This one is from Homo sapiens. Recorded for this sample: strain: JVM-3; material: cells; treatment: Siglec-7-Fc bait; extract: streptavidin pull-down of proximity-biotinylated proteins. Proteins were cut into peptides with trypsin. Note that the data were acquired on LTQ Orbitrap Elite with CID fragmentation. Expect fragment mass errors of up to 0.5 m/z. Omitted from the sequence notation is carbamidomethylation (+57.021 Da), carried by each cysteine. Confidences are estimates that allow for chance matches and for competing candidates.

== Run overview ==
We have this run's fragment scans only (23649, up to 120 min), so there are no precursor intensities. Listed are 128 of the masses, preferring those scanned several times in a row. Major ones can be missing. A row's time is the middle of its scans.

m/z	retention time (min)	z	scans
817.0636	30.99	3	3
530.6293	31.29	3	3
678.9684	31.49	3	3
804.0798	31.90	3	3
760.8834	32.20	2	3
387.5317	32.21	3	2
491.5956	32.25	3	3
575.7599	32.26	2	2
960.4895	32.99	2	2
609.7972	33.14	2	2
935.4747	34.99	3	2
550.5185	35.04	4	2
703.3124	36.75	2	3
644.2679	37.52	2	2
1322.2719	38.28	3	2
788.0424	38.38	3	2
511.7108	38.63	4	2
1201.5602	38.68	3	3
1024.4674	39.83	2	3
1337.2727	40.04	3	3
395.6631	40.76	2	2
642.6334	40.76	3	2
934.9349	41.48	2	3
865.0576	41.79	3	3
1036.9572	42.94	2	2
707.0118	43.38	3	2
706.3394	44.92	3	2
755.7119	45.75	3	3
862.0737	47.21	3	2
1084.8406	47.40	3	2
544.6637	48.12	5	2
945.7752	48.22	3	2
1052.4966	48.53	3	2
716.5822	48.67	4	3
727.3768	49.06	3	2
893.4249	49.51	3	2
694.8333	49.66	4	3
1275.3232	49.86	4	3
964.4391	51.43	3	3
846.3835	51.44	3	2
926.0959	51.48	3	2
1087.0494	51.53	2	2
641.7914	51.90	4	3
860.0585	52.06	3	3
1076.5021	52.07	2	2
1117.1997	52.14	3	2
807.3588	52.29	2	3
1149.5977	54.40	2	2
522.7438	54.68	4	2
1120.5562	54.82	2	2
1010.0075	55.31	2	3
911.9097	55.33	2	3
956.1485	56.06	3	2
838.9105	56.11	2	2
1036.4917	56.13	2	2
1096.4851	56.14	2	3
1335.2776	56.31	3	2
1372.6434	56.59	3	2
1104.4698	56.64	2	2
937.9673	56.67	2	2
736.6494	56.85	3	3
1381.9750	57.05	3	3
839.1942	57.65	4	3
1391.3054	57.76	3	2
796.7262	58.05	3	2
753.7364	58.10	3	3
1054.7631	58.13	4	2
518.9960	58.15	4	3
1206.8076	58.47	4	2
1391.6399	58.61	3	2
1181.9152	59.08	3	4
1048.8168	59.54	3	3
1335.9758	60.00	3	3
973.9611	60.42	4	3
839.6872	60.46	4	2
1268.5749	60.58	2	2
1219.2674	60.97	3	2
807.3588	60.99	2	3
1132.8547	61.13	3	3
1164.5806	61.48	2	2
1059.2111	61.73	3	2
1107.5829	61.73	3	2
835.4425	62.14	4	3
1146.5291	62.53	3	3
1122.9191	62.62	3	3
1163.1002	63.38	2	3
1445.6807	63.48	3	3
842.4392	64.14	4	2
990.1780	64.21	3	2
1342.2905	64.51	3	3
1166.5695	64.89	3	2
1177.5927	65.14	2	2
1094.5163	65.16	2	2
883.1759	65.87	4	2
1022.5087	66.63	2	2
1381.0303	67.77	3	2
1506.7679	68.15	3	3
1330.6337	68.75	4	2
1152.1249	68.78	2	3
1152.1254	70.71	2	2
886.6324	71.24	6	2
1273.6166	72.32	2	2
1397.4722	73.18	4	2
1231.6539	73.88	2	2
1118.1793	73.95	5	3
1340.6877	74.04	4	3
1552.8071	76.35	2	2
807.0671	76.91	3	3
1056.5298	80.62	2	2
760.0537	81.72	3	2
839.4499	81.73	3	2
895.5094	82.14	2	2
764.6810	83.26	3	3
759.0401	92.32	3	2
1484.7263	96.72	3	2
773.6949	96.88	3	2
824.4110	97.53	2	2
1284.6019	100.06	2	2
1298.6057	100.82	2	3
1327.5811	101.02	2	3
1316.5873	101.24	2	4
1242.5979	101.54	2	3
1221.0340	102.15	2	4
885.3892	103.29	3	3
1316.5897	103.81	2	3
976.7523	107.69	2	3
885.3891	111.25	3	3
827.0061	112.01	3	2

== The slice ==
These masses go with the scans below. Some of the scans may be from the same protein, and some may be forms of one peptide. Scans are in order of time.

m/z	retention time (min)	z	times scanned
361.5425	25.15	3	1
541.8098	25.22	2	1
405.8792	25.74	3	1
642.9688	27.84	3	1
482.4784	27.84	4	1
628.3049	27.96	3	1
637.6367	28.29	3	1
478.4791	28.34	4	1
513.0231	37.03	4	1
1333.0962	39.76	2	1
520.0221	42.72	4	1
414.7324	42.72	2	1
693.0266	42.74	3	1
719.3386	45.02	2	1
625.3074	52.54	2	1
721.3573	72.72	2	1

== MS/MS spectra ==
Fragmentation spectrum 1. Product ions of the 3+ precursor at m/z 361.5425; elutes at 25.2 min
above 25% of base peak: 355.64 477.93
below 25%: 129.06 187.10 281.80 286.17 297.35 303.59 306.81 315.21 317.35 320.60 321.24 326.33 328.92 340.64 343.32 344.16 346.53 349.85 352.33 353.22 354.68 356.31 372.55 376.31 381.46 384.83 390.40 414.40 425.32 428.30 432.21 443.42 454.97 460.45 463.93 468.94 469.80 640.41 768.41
Sequence: [Formyl]-KFQAHKPAK (confidence 0.75); alternatively anything else (confidence 0.25)
From: Leydig cell tumor 10 kDa protein homolog (C19orf53, Q9UNZ5), if the peptide is right
Fragment assignments:
355.64: parent-H2O^3
468.94: b8^2
463.93: y8^2
454.97: y8-H2O^2
315.21: y3
384.83: b6^2
320.60: b5^2
443.42: y4

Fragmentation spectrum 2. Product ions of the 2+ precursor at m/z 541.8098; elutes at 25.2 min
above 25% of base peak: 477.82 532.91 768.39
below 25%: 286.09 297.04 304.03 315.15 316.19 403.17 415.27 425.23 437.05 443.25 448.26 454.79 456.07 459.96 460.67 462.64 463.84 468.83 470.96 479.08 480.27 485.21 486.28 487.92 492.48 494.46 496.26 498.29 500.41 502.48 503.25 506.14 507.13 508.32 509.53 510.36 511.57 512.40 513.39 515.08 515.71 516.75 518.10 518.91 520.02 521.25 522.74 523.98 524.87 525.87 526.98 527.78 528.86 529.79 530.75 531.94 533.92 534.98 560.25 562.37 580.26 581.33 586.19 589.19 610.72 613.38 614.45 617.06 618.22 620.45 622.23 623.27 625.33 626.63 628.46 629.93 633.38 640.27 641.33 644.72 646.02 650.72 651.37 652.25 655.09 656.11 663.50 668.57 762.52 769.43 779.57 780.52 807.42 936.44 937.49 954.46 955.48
Sequence: none found

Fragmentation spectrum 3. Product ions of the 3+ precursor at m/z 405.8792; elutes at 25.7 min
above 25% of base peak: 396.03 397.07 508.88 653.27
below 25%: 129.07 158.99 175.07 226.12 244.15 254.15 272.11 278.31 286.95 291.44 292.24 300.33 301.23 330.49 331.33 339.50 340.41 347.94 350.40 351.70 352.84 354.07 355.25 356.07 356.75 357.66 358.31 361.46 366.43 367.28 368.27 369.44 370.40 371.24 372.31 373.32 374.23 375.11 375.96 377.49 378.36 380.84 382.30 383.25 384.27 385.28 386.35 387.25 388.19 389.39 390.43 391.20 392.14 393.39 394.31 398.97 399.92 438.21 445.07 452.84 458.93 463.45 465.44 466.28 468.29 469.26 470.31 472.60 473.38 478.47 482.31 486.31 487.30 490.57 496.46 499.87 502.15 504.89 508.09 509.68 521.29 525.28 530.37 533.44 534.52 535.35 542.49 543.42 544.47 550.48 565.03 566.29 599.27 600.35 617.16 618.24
Sequence: [Formyl]-KDTEDINKPK (confidence 0.75); alternatively K[Formyl]DTEDINKPK (confidence 0.05); alternatively anything else (confidence 0.20)
The fragments leave the site open.
From: Nucleolar complex protein 3 homolog (NOC3L, Q8WTT2)
Fragment assignments (first sequence):
486.31: y4
617.16: b5
300.33: y5^2 or b5-H2O^2
530.37: y9^2
487.30: y4 13C
502.15: b4
372.31: y3
618.24: b5 13C
272.11: b2

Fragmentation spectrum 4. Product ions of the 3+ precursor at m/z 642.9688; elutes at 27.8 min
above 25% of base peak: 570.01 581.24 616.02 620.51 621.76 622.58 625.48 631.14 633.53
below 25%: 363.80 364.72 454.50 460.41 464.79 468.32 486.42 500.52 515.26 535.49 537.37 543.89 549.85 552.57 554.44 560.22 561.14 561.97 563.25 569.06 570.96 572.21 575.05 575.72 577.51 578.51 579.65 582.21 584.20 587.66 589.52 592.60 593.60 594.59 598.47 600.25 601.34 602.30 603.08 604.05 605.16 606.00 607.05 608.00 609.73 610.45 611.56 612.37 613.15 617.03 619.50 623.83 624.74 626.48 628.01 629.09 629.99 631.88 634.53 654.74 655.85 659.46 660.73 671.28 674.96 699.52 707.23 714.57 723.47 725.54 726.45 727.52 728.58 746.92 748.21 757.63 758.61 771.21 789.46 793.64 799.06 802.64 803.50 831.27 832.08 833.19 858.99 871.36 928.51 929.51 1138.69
Sequence: [Formyl]-THM[Oxidation]THHPISDHEATLR (confidence 0.70); alternatively T[Formyl]HM[Oxidation]THHPISDHEATLR (confidence 0.10); alternatively anything else (confidence 0.20)
The fragments leave the site open.
From: HLA class I histocompatibility antigen, A alpha chain (HLA-A, P04439) (or a close relative)
Fragment assignments (first sequence):
570.01: y10^2
601.34: b10^2
726.45: y6
928.51: y8
1138.69: y10
727.52: y6 13C
460.41: y4
929.51: y8 13C
515.26: b4

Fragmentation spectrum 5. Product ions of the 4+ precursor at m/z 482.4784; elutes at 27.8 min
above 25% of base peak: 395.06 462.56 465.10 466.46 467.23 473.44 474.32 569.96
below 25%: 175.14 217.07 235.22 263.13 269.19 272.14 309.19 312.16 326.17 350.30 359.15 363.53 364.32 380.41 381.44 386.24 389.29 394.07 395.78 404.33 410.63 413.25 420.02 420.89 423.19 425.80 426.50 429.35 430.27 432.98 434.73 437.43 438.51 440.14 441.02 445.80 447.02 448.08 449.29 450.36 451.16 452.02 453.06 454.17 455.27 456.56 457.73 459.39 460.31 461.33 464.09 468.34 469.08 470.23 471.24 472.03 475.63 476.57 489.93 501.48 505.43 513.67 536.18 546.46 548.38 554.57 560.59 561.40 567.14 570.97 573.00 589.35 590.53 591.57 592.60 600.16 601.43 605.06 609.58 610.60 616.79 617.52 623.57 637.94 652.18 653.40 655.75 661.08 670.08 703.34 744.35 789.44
Sequence: [Formyl]-THM[Oxidation]THHPISDHEATLR (confidence 0.65); alternatively THM[Oxidation]T[Formyl]HHPISDHEATLR (confidence 0.10); alternatively anything else (confidence 0.25)
The fragments leave the site open.
From: HLA class I histocompatibility antigen, A alpha chain (HLA-A, P04439) (or a close relative), if the peptide is right
Fragment assignments (first sequence):
395.06: b6^2
569.96: y10^2
465.10: y8^2
380.41: y10^3
460.31: y4
447.02: b11^3
601.43: b10^2
670.08: b11^2
589.35: y5
461.33: y4 13C
389.29: y3
652.18: b5
175.14: y1
590.53: y5 13C

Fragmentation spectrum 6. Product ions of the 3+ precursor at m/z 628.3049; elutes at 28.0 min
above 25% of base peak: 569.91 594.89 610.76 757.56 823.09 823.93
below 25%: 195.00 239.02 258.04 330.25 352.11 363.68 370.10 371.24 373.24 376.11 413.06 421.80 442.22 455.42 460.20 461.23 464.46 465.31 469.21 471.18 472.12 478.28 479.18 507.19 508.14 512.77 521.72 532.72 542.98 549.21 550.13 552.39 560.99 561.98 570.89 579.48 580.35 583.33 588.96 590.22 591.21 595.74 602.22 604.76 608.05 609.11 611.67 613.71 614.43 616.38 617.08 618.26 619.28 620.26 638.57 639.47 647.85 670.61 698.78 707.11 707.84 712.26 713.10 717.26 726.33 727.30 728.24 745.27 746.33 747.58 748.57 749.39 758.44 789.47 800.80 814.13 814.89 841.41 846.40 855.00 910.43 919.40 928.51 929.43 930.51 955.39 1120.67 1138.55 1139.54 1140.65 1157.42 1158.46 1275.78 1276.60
Sequence: THMTHHPISDHEATLR (confidence 0.99)
From: HLA class I histocompatibility antigen, A alpha chain (HLA-A, P04439) (or a close relative)
Fragment assignments:
823.09: y14^2
569.91: y10^2
757.56: y13^2
594.89: y15^3
745.27: b6
928.51: y8
608.05: b5
1138.55: y10
726.33: y6
239.02: b2
579.48: b10^2
1139.54: y10 13C
707.11: y12^2
746.33: b6 13C
460.20: y4
363.68: y6^2
590.22: b5-H2O
929.43: y8 13C
370.10: b3
478.28: b8^2
712.26: b12^2
717.26: a6
647.85: b11^2
841.41: y7
373.24: b6^2
609.11: b5 13C
471.18: b4
1157.42: b10
855.00: b15^2
1158.46: b10 13C
461.23: y4 13C
955.39: b8
352.11: b3-H2O
371.24: b3 13C
591.21: b5-H2O 13C

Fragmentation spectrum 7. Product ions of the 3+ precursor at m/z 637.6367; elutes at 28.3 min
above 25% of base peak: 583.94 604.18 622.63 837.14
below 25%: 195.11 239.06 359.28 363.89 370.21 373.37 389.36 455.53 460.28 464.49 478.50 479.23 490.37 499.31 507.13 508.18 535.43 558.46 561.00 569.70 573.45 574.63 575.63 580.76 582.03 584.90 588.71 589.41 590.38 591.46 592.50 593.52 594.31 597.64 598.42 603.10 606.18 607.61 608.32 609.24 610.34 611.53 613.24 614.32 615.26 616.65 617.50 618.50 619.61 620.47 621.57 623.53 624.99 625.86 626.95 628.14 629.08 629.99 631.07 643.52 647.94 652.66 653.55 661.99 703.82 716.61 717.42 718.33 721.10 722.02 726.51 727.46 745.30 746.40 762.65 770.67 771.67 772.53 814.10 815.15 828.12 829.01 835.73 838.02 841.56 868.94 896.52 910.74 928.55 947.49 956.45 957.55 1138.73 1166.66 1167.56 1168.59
Against scan 6, this peptide measures about 28.00 Da heavier. The peaks in common include that scan's b2, b3, b5, b6 and y4. Moved by the same mass, divided by the ion's charge: that scan's b10^2 to 593.52, b15^2 to 868.94, y8 to 956.45, y10 to 1166.66, y10^2 to 583.94.
Sequence: THMTHHPIS[Formyl]DHEATLR (confidence 0.90)
From: HLA class I histocompatibility antigen, A alpha chain (HLA-A, P04439) (or a close relative)
Fragment assignments:
837.14: y14^2
583.94: y10^2
604.18: y15^3
771.67: y13^2
726.51: b12^2 or y6
1166.66: y10
745.30: b6
828.12: y14-H2O^2
593.52: b10^2
239.06: b2
1167.56: y10 13C
652.66: y11^2 or b11-H2O^2
460.28: y4
721.10: y12^2
478.50: b8^2 or y8^2
589.41: y5
643.52: y11-H2O^2
370.21: b3
956.45: y8
608.32: b5
746.40: b6 13C
590.38: y5 13C
609.24: b5 13C
868.94: b15^2
957.55: y8 13C

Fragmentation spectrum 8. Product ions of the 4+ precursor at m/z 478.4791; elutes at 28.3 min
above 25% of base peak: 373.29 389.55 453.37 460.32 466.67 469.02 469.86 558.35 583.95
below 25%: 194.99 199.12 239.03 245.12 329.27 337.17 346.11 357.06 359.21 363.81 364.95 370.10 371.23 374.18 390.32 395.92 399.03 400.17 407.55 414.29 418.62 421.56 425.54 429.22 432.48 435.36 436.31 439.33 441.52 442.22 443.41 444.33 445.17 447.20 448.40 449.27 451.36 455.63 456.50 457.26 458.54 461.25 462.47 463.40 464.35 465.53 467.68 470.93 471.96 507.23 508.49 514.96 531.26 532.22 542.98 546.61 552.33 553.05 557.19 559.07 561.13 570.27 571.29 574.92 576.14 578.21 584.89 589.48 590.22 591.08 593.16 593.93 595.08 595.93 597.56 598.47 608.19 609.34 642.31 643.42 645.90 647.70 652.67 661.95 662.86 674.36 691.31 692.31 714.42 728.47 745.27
Same neutral mass as scan 7, at another charge and at about the same time. Recurring here: scan 7's b2, b3, b5, b6, y4, y5 and y10^2.
Sequence: THMTHHPIS[Formyl]DHEATLR (confidence 0.75); alternatively anything else (confidence 0.25)
From: HLA class I histocompatibility antigen, A alpha chain (HLA-A, P04439) (or a close relative), if the peptide is right
Fragment assignments:
583.95: y10^2
558.35: y14^3
389.55: y3 or y10^3
460.32: y4
373.29: b6^2
239.03: b2
461.25: y4 13C
589.48: y5
661.95: b11^2
608.19: b5
652.67: y11^2 or b11-H2O^2
745.27: b6
370.10: b3

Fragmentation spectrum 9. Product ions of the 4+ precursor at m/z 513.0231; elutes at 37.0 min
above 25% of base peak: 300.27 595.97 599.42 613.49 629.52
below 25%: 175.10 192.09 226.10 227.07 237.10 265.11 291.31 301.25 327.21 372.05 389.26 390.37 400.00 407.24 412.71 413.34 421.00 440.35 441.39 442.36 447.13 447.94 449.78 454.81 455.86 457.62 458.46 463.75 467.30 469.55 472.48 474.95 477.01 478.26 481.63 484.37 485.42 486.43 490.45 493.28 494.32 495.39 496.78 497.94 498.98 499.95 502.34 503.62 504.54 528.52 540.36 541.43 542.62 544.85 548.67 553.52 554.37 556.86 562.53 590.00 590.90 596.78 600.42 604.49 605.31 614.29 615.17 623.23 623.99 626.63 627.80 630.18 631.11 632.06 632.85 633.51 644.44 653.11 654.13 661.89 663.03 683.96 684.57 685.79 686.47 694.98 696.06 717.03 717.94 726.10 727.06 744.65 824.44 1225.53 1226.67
Sequence: YTCHVQHEGLPKPLTLR (confidence 0.99)
From: HLA class I histocompatibility antigen, A alpha chain (HLA-A, P04439) (or a close relative)
Fragment assignments:
595.97: y15^3
629.52: y16^3
599.42: y5
300.27: y5^2
613.49: b10^2
497.94: y9^2
726.10: b12^2
496.78: y13^3
542.62: y14^3
502.34: y4
389.26: y3
600.42: y5 13C
661.89: b11^2
562.53: y10^2
463.75: b7^2 or y12^3
556.86: b9^2
1225.53: b10
1226.67: b10 13C
744.65: y13^2
265.11: b2
694.98: y12^2
237.10: a2
824.44: y7
390.37: y3 13C
175.10: y1

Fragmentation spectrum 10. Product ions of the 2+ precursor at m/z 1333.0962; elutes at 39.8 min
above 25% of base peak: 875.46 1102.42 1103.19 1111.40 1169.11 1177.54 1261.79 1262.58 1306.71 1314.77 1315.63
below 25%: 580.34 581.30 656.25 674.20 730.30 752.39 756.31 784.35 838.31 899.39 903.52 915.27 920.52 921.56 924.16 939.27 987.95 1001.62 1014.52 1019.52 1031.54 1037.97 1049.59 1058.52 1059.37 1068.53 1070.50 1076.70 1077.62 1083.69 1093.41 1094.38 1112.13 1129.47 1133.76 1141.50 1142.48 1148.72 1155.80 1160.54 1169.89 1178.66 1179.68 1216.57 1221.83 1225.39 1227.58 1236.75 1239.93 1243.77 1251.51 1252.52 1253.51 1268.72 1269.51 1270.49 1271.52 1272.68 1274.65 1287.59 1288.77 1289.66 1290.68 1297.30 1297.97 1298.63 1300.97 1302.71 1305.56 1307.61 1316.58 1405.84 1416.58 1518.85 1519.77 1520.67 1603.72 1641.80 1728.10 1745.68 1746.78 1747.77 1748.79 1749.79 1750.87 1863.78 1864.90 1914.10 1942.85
Sequence: [Formyl]-DGEDQTQDTELVETRPAGDGTFQK (confidence 0.70); alternatively anything else (confidence 0.30)
From: HLA class I histocompatibility antigen, A alpha chain (HLA-A, P04439) (or a close relative), if the peptide is right
Fragment assignments:
1261.79: y23^2
1306.71: y12
1111.40: y20^2
1177.54: y11
1178.66: y11 13C
580.34: y5
920.52: y9
1748.79: y16
1749.79: y16 13C
674.20: b6
1160.54: y11-NH3
1307.61: y12 13C
1405.84: y13
1745.68: b15
921.56: y9 13C
784.35: b7-H2O
1058.52: y10-H2O
1076.70: y10
1942.85: a18
1518.85: y14
1914.10: b17
1077.62: y10 13C
1129.47: b10-H2O
899.39: b8-H2O
903.52: y9-NH3
1746.78: b15 13C
1059.37: y10-H2O 13C
752.39: y7
656.25: b6-H2O

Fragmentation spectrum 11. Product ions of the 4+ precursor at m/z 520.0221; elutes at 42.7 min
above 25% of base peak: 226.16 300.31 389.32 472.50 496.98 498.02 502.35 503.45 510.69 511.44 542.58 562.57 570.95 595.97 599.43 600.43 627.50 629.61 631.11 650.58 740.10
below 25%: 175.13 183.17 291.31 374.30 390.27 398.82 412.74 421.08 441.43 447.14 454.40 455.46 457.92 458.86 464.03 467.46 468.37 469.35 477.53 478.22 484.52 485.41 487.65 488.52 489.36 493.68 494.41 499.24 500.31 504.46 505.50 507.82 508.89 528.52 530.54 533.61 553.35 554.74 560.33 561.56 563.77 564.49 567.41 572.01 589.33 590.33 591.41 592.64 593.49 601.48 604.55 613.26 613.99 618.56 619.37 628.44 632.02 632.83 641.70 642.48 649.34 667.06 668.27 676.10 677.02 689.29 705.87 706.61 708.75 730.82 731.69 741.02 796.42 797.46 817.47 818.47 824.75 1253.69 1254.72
Relative to scan 9, this peptide measures about 28.00 Da heavier. Shared peaks include that scan's y4, y5, y5^2, y7, y9^2, y10^2, y13^3 and y15^3. Moved by the same mass, divided by the ion's charge: scan 9's b9^2 to 570.95, b10 to 1253.69, b10^2 to 627.50, b11^2 to 676.10, b12^2 to 740.10.
Sequence: [Formyl]-YTCHVQHEGLPKPLTLR (confidence 0.75); alternatively YT[Formyl]CHVQHEGLPKPLTLR (confidence 0.10); alternatively anything else (confidence 0.15)
The fragments leave the site open.
From: HLA class I histocompatibility antigen, A alpha chain (HLA-A, P04439) (or a close relative)
Fragment assignments (first sequence):
599.43: y5
300.31: y5^2
627.50: b10^2
595.97: y15^3
542.58: b8^2 or y14^3
740.10: b12^2
502.35: y4
570.95: b9^2
498.02: y9^2
600.43: y5 13C
389.32: y3
496.98: y13^3
562.57: y10^2
631.11: y11^2
421.08: y11^3
676.10: b11^2
1253.69: b10
590.33: b4
1254.72: b10 13C
464.03: y12^3
817.47: b6
390.27: y3 13C
667.06: b11-H2O^2
689.29: b5
485.41: y4-NH3
824.75: y7
591.41: b4 13C
818.47: b6 13C
175.13: y1

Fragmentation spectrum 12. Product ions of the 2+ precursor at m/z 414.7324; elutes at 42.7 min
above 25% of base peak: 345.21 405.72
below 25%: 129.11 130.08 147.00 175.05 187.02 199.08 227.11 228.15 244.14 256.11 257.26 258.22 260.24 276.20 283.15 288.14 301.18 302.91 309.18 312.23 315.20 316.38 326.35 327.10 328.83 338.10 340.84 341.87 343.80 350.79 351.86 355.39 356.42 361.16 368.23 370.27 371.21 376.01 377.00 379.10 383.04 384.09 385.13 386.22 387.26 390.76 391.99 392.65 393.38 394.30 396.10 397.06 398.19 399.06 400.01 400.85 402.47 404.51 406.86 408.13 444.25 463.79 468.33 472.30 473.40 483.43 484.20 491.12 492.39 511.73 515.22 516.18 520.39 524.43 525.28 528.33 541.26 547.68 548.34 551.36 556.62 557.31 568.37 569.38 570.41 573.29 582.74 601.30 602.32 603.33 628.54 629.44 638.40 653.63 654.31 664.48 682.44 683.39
Sequence: [Formyl]-NLEVGIR (confidence 0.90)
From: Leydig cell tumor 10 kDa protein homolog (C19orf53, Q9UNZ5)
Fragment assignments:
405.72: parent-H2O^2
345.21: y3
484.20: b4
444.25: y4
385.13: b3
573.29: y5
654.31: b6
175.05: y1
541.26: b5
256.11: b2
386.22: b3 13C
288.14: y2

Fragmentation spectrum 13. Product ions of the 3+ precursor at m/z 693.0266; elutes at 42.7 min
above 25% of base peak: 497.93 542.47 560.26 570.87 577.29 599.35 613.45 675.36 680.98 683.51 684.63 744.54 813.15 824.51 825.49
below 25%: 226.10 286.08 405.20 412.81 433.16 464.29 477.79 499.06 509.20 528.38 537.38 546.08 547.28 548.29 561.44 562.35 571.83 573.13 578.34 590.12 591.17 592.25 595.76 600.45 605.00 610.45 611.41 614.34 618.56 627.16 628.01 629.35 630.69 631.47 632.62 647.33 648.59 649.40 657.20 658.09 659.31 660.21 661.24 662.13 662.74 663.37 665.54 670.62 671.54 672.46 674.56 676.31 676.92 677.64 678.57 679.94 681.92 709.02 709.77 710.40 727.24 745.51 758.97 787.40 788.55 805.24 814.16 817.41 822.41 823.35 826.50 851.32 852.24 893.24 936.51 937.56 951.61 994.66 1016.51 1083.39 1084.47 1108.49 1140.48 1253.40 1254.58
Compared with scan 9, this peptide measures about 27.99 Da heavier. Shared peaks include that scan's y5, y7, y9^2 and y13^2. Shifted by that mass, divided by the ion's charge: that scan's b9^2 to 570.87, b10 to 1253.40, b10^2 to 627.16.
Sequence: [Formyl]-YTCHVQHEGLPKPLTLR (confidence 0.75); alternatively YT[Formyl]CHVQHEGLPKPLTLR (confidence 0.15); alternatively anything else (confidence 0.10)
The fragments leave the site open.
From: HLA class I histocompatibility antigen, A alpha chain (HLA-A, P04439) (or a close relative)
Fragment assignments (first sequence):
824.51: y7
570.87: b9^2
599.35: y5
825.49: y7 13C
744.54: y13^2
813.15: y14^2
542.47: b8^2 or y14^3
497.93: y9^2
627.16: b10^2
590.12: b4
600.45: y5 13C
1253.40: b10
1254.58: b10 13C
893.24: y15^2
994.66: y9
817.41: b6
1083.39: b8
710.40: y6-NH3
591.17: b4 13C
477.79: b7^2
937.56: y8
1140.48: b9
1084.47: b8 13C

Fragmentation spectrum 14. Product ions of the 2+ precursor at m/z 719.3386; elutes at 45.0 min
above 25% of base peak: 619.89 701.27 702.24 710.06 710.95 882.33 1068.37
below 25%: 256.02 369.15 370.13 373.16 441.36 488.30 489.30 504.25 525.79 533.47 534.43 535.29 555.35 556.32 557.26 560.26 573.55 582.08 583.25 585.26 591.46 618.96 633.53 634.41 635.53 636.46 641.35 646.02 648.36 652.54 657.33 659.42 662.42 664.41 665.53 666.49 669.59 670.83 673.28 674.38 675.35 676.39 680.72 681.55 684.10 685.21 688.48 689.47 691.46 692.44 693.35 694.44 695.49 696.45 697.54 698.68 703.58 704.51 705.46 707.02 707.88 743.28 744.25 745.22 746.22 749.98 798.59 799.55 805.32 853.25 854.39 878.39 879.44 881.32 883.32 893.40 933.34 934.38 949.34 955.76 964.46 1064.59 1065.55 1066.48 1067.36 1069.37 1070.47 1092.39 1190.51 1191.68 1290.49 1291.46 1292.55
Sequence: no peptide assigned

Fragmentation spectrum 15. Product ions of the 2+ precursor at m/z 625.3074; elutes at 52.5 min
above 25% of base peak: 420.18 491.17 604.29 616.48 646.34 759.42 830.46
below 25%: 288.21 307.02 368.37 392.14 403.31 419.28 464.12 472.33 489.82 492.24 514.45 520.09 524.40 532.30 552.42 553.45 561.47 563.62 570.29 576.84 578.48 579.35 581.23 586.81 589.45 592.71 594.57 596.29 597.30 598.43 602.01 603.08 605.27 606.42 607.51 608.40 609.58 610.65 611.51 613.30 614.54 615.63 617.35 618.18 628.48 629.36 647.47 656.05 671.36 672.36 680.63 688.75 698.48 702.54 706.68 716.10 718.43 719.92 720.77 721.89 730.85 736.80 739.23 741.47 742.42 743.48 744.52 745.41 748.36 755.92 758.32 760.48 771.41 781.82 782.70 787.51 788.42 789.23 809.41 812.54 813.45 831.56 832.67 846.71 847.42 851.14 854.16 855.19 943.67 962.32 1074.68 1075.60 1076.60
Sequence: [Formyl]-DYIALNEDLR (confidence 0.90)
From: HLA class I histocompatibility antigen, A alpha chain (HLA-A, P04439) (or a close relative)
Fragment assignments:
830.46: y7
646.34: y5
491.17: b4
604.29: b5
759.42: y6
616.48: parent-H2O^2
420.18: b3
532.30: y4
392.14: a3
1075.60: b9
647.47: y5 13C
742.42: y6-NH3
831.56: y7 13C
288.21: y2
813.45: y7-NH3
847.42: b7
472.33: y8^2
403.31: y3
760.48: y6 13C
741.47: y6-H2O
307.02: b2
718.43: b6
605.27: b5 13C
492.24: b4 13C
1076.60: b9 13C
743.48: y6-NH3 13C
812.54: y7-H2O

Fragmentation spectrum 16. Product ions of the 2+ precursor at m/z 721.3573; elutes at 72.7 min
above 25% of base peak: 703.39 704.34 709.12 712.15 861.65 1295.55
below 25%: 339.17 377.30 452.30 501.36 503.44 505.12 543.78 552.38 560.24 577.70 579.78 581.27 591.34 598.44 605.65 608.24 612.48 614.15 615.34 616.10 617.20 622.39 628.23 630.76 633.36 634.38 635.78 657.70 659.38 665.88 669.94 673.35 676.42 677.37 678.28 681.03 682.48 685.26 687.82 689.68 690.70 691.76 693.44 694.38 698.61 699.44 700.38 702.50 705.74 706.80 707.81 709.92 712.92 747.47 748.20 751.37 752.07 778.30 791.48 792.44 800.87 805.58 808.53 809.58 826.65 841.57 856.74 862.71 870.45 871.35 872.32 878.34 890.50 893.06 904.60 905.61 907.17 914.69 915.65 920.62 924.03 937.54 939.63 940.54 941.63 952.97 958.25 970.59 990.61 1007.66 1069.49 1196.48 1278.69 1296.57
Sequence: [Formyl]-FYLENLEQMVK (confidence 0.90)
From: Nucleolar complex protein 3 homolog (NOC3L, Q8WTT2)
Fragment assignments:
1295.55: b10
712.15: parent-H2O^2
861.65: y7
1196.48: b9
634.38: y5
862.71: y7 13C
581.27: b4
808.53: b6
990.61: y8
505.12: y4
937.54: b7
339.17: b2
452.30: b3
377.30: y3
1296.57: b10 13C
791.48: b6-NH3
1278.69: b10-NH3
747.47: y6
809.58: b6 13C

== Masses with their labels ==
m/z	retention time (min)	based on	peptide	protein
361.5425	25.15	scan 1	[Formyl]-KFQAHKPAK (uncertain)	C19orf53, if the peptide is right
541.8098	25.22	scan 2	unknown	-
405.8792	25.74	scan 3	[Formyl]-KDTEDINKPK (site uncertain)	NOC3L
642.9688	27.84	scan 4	[Formyl]-THM[Oxidation]THHPISDHEATLR (site uncertain)	HLA-A (or a close relative)
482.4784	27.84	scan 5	[Formyl]-THM[Oxidation]THHPISDHEATLR (uncertain)	HLA-A (or a close relative), if the peptide is right
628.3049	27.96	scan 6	THMTHHPISDHEATLR	HLA-A (or a close relative)
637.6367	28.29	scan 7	THMTHHPIS[Formyl]DHEATLR	HLA-A (or a close relative)
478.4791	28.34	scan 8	THMTHHPIS[Formyl]DHEATLR (uncertain)	HLA-A (or a close relative), if the peptide is right
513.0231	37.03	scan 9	YTCHVQHEGLPKPLTLR	HLA-A (or a close relative)
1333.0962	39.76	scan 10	[Formyl]-DGEDQTQDTELVETRPAGDGTFQK (uncertain)	HLA-A (or a close relative), if the peptide is right
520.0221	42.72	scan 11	[Formyl]-YTCHVQHEGLPKPLTLR (site uncertain)	HLA-A (or a close relative)
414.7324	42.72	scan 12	[Formyl]-NLEVGIR	C19orf53
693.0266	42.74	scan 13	[Formyl]-YTCHVQHEGLPKPLTLR (site uncertain)	HLA-A (or a close relative)
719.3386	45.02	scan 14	unknown	-
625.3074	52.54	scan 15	[Formyl]-DYIALNEDLR	HLA-A (or a close relative)
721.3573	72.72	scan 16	[Formyl]-FYLENLEQMVK	NOC3L

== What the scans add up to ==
- Scans 3 and 16: 2 peptides of Nucleolar complex protein 3 homolog (NOC3L, Q8WTT2). These scans cover residues 307-317 and 436-445 of its 800 residues.
- Scans 4, 6, 7, 9, 11, 13 and 15: 3 peptides of HLA class I histocompatibility antigen, A alpha chain (HLA-A, P04439). These scans cover residues 146-155, 211-226 and 281-297 of its 365 residues. Each could also come from a close relative. Scans 5, 8 and 10 may belong here too.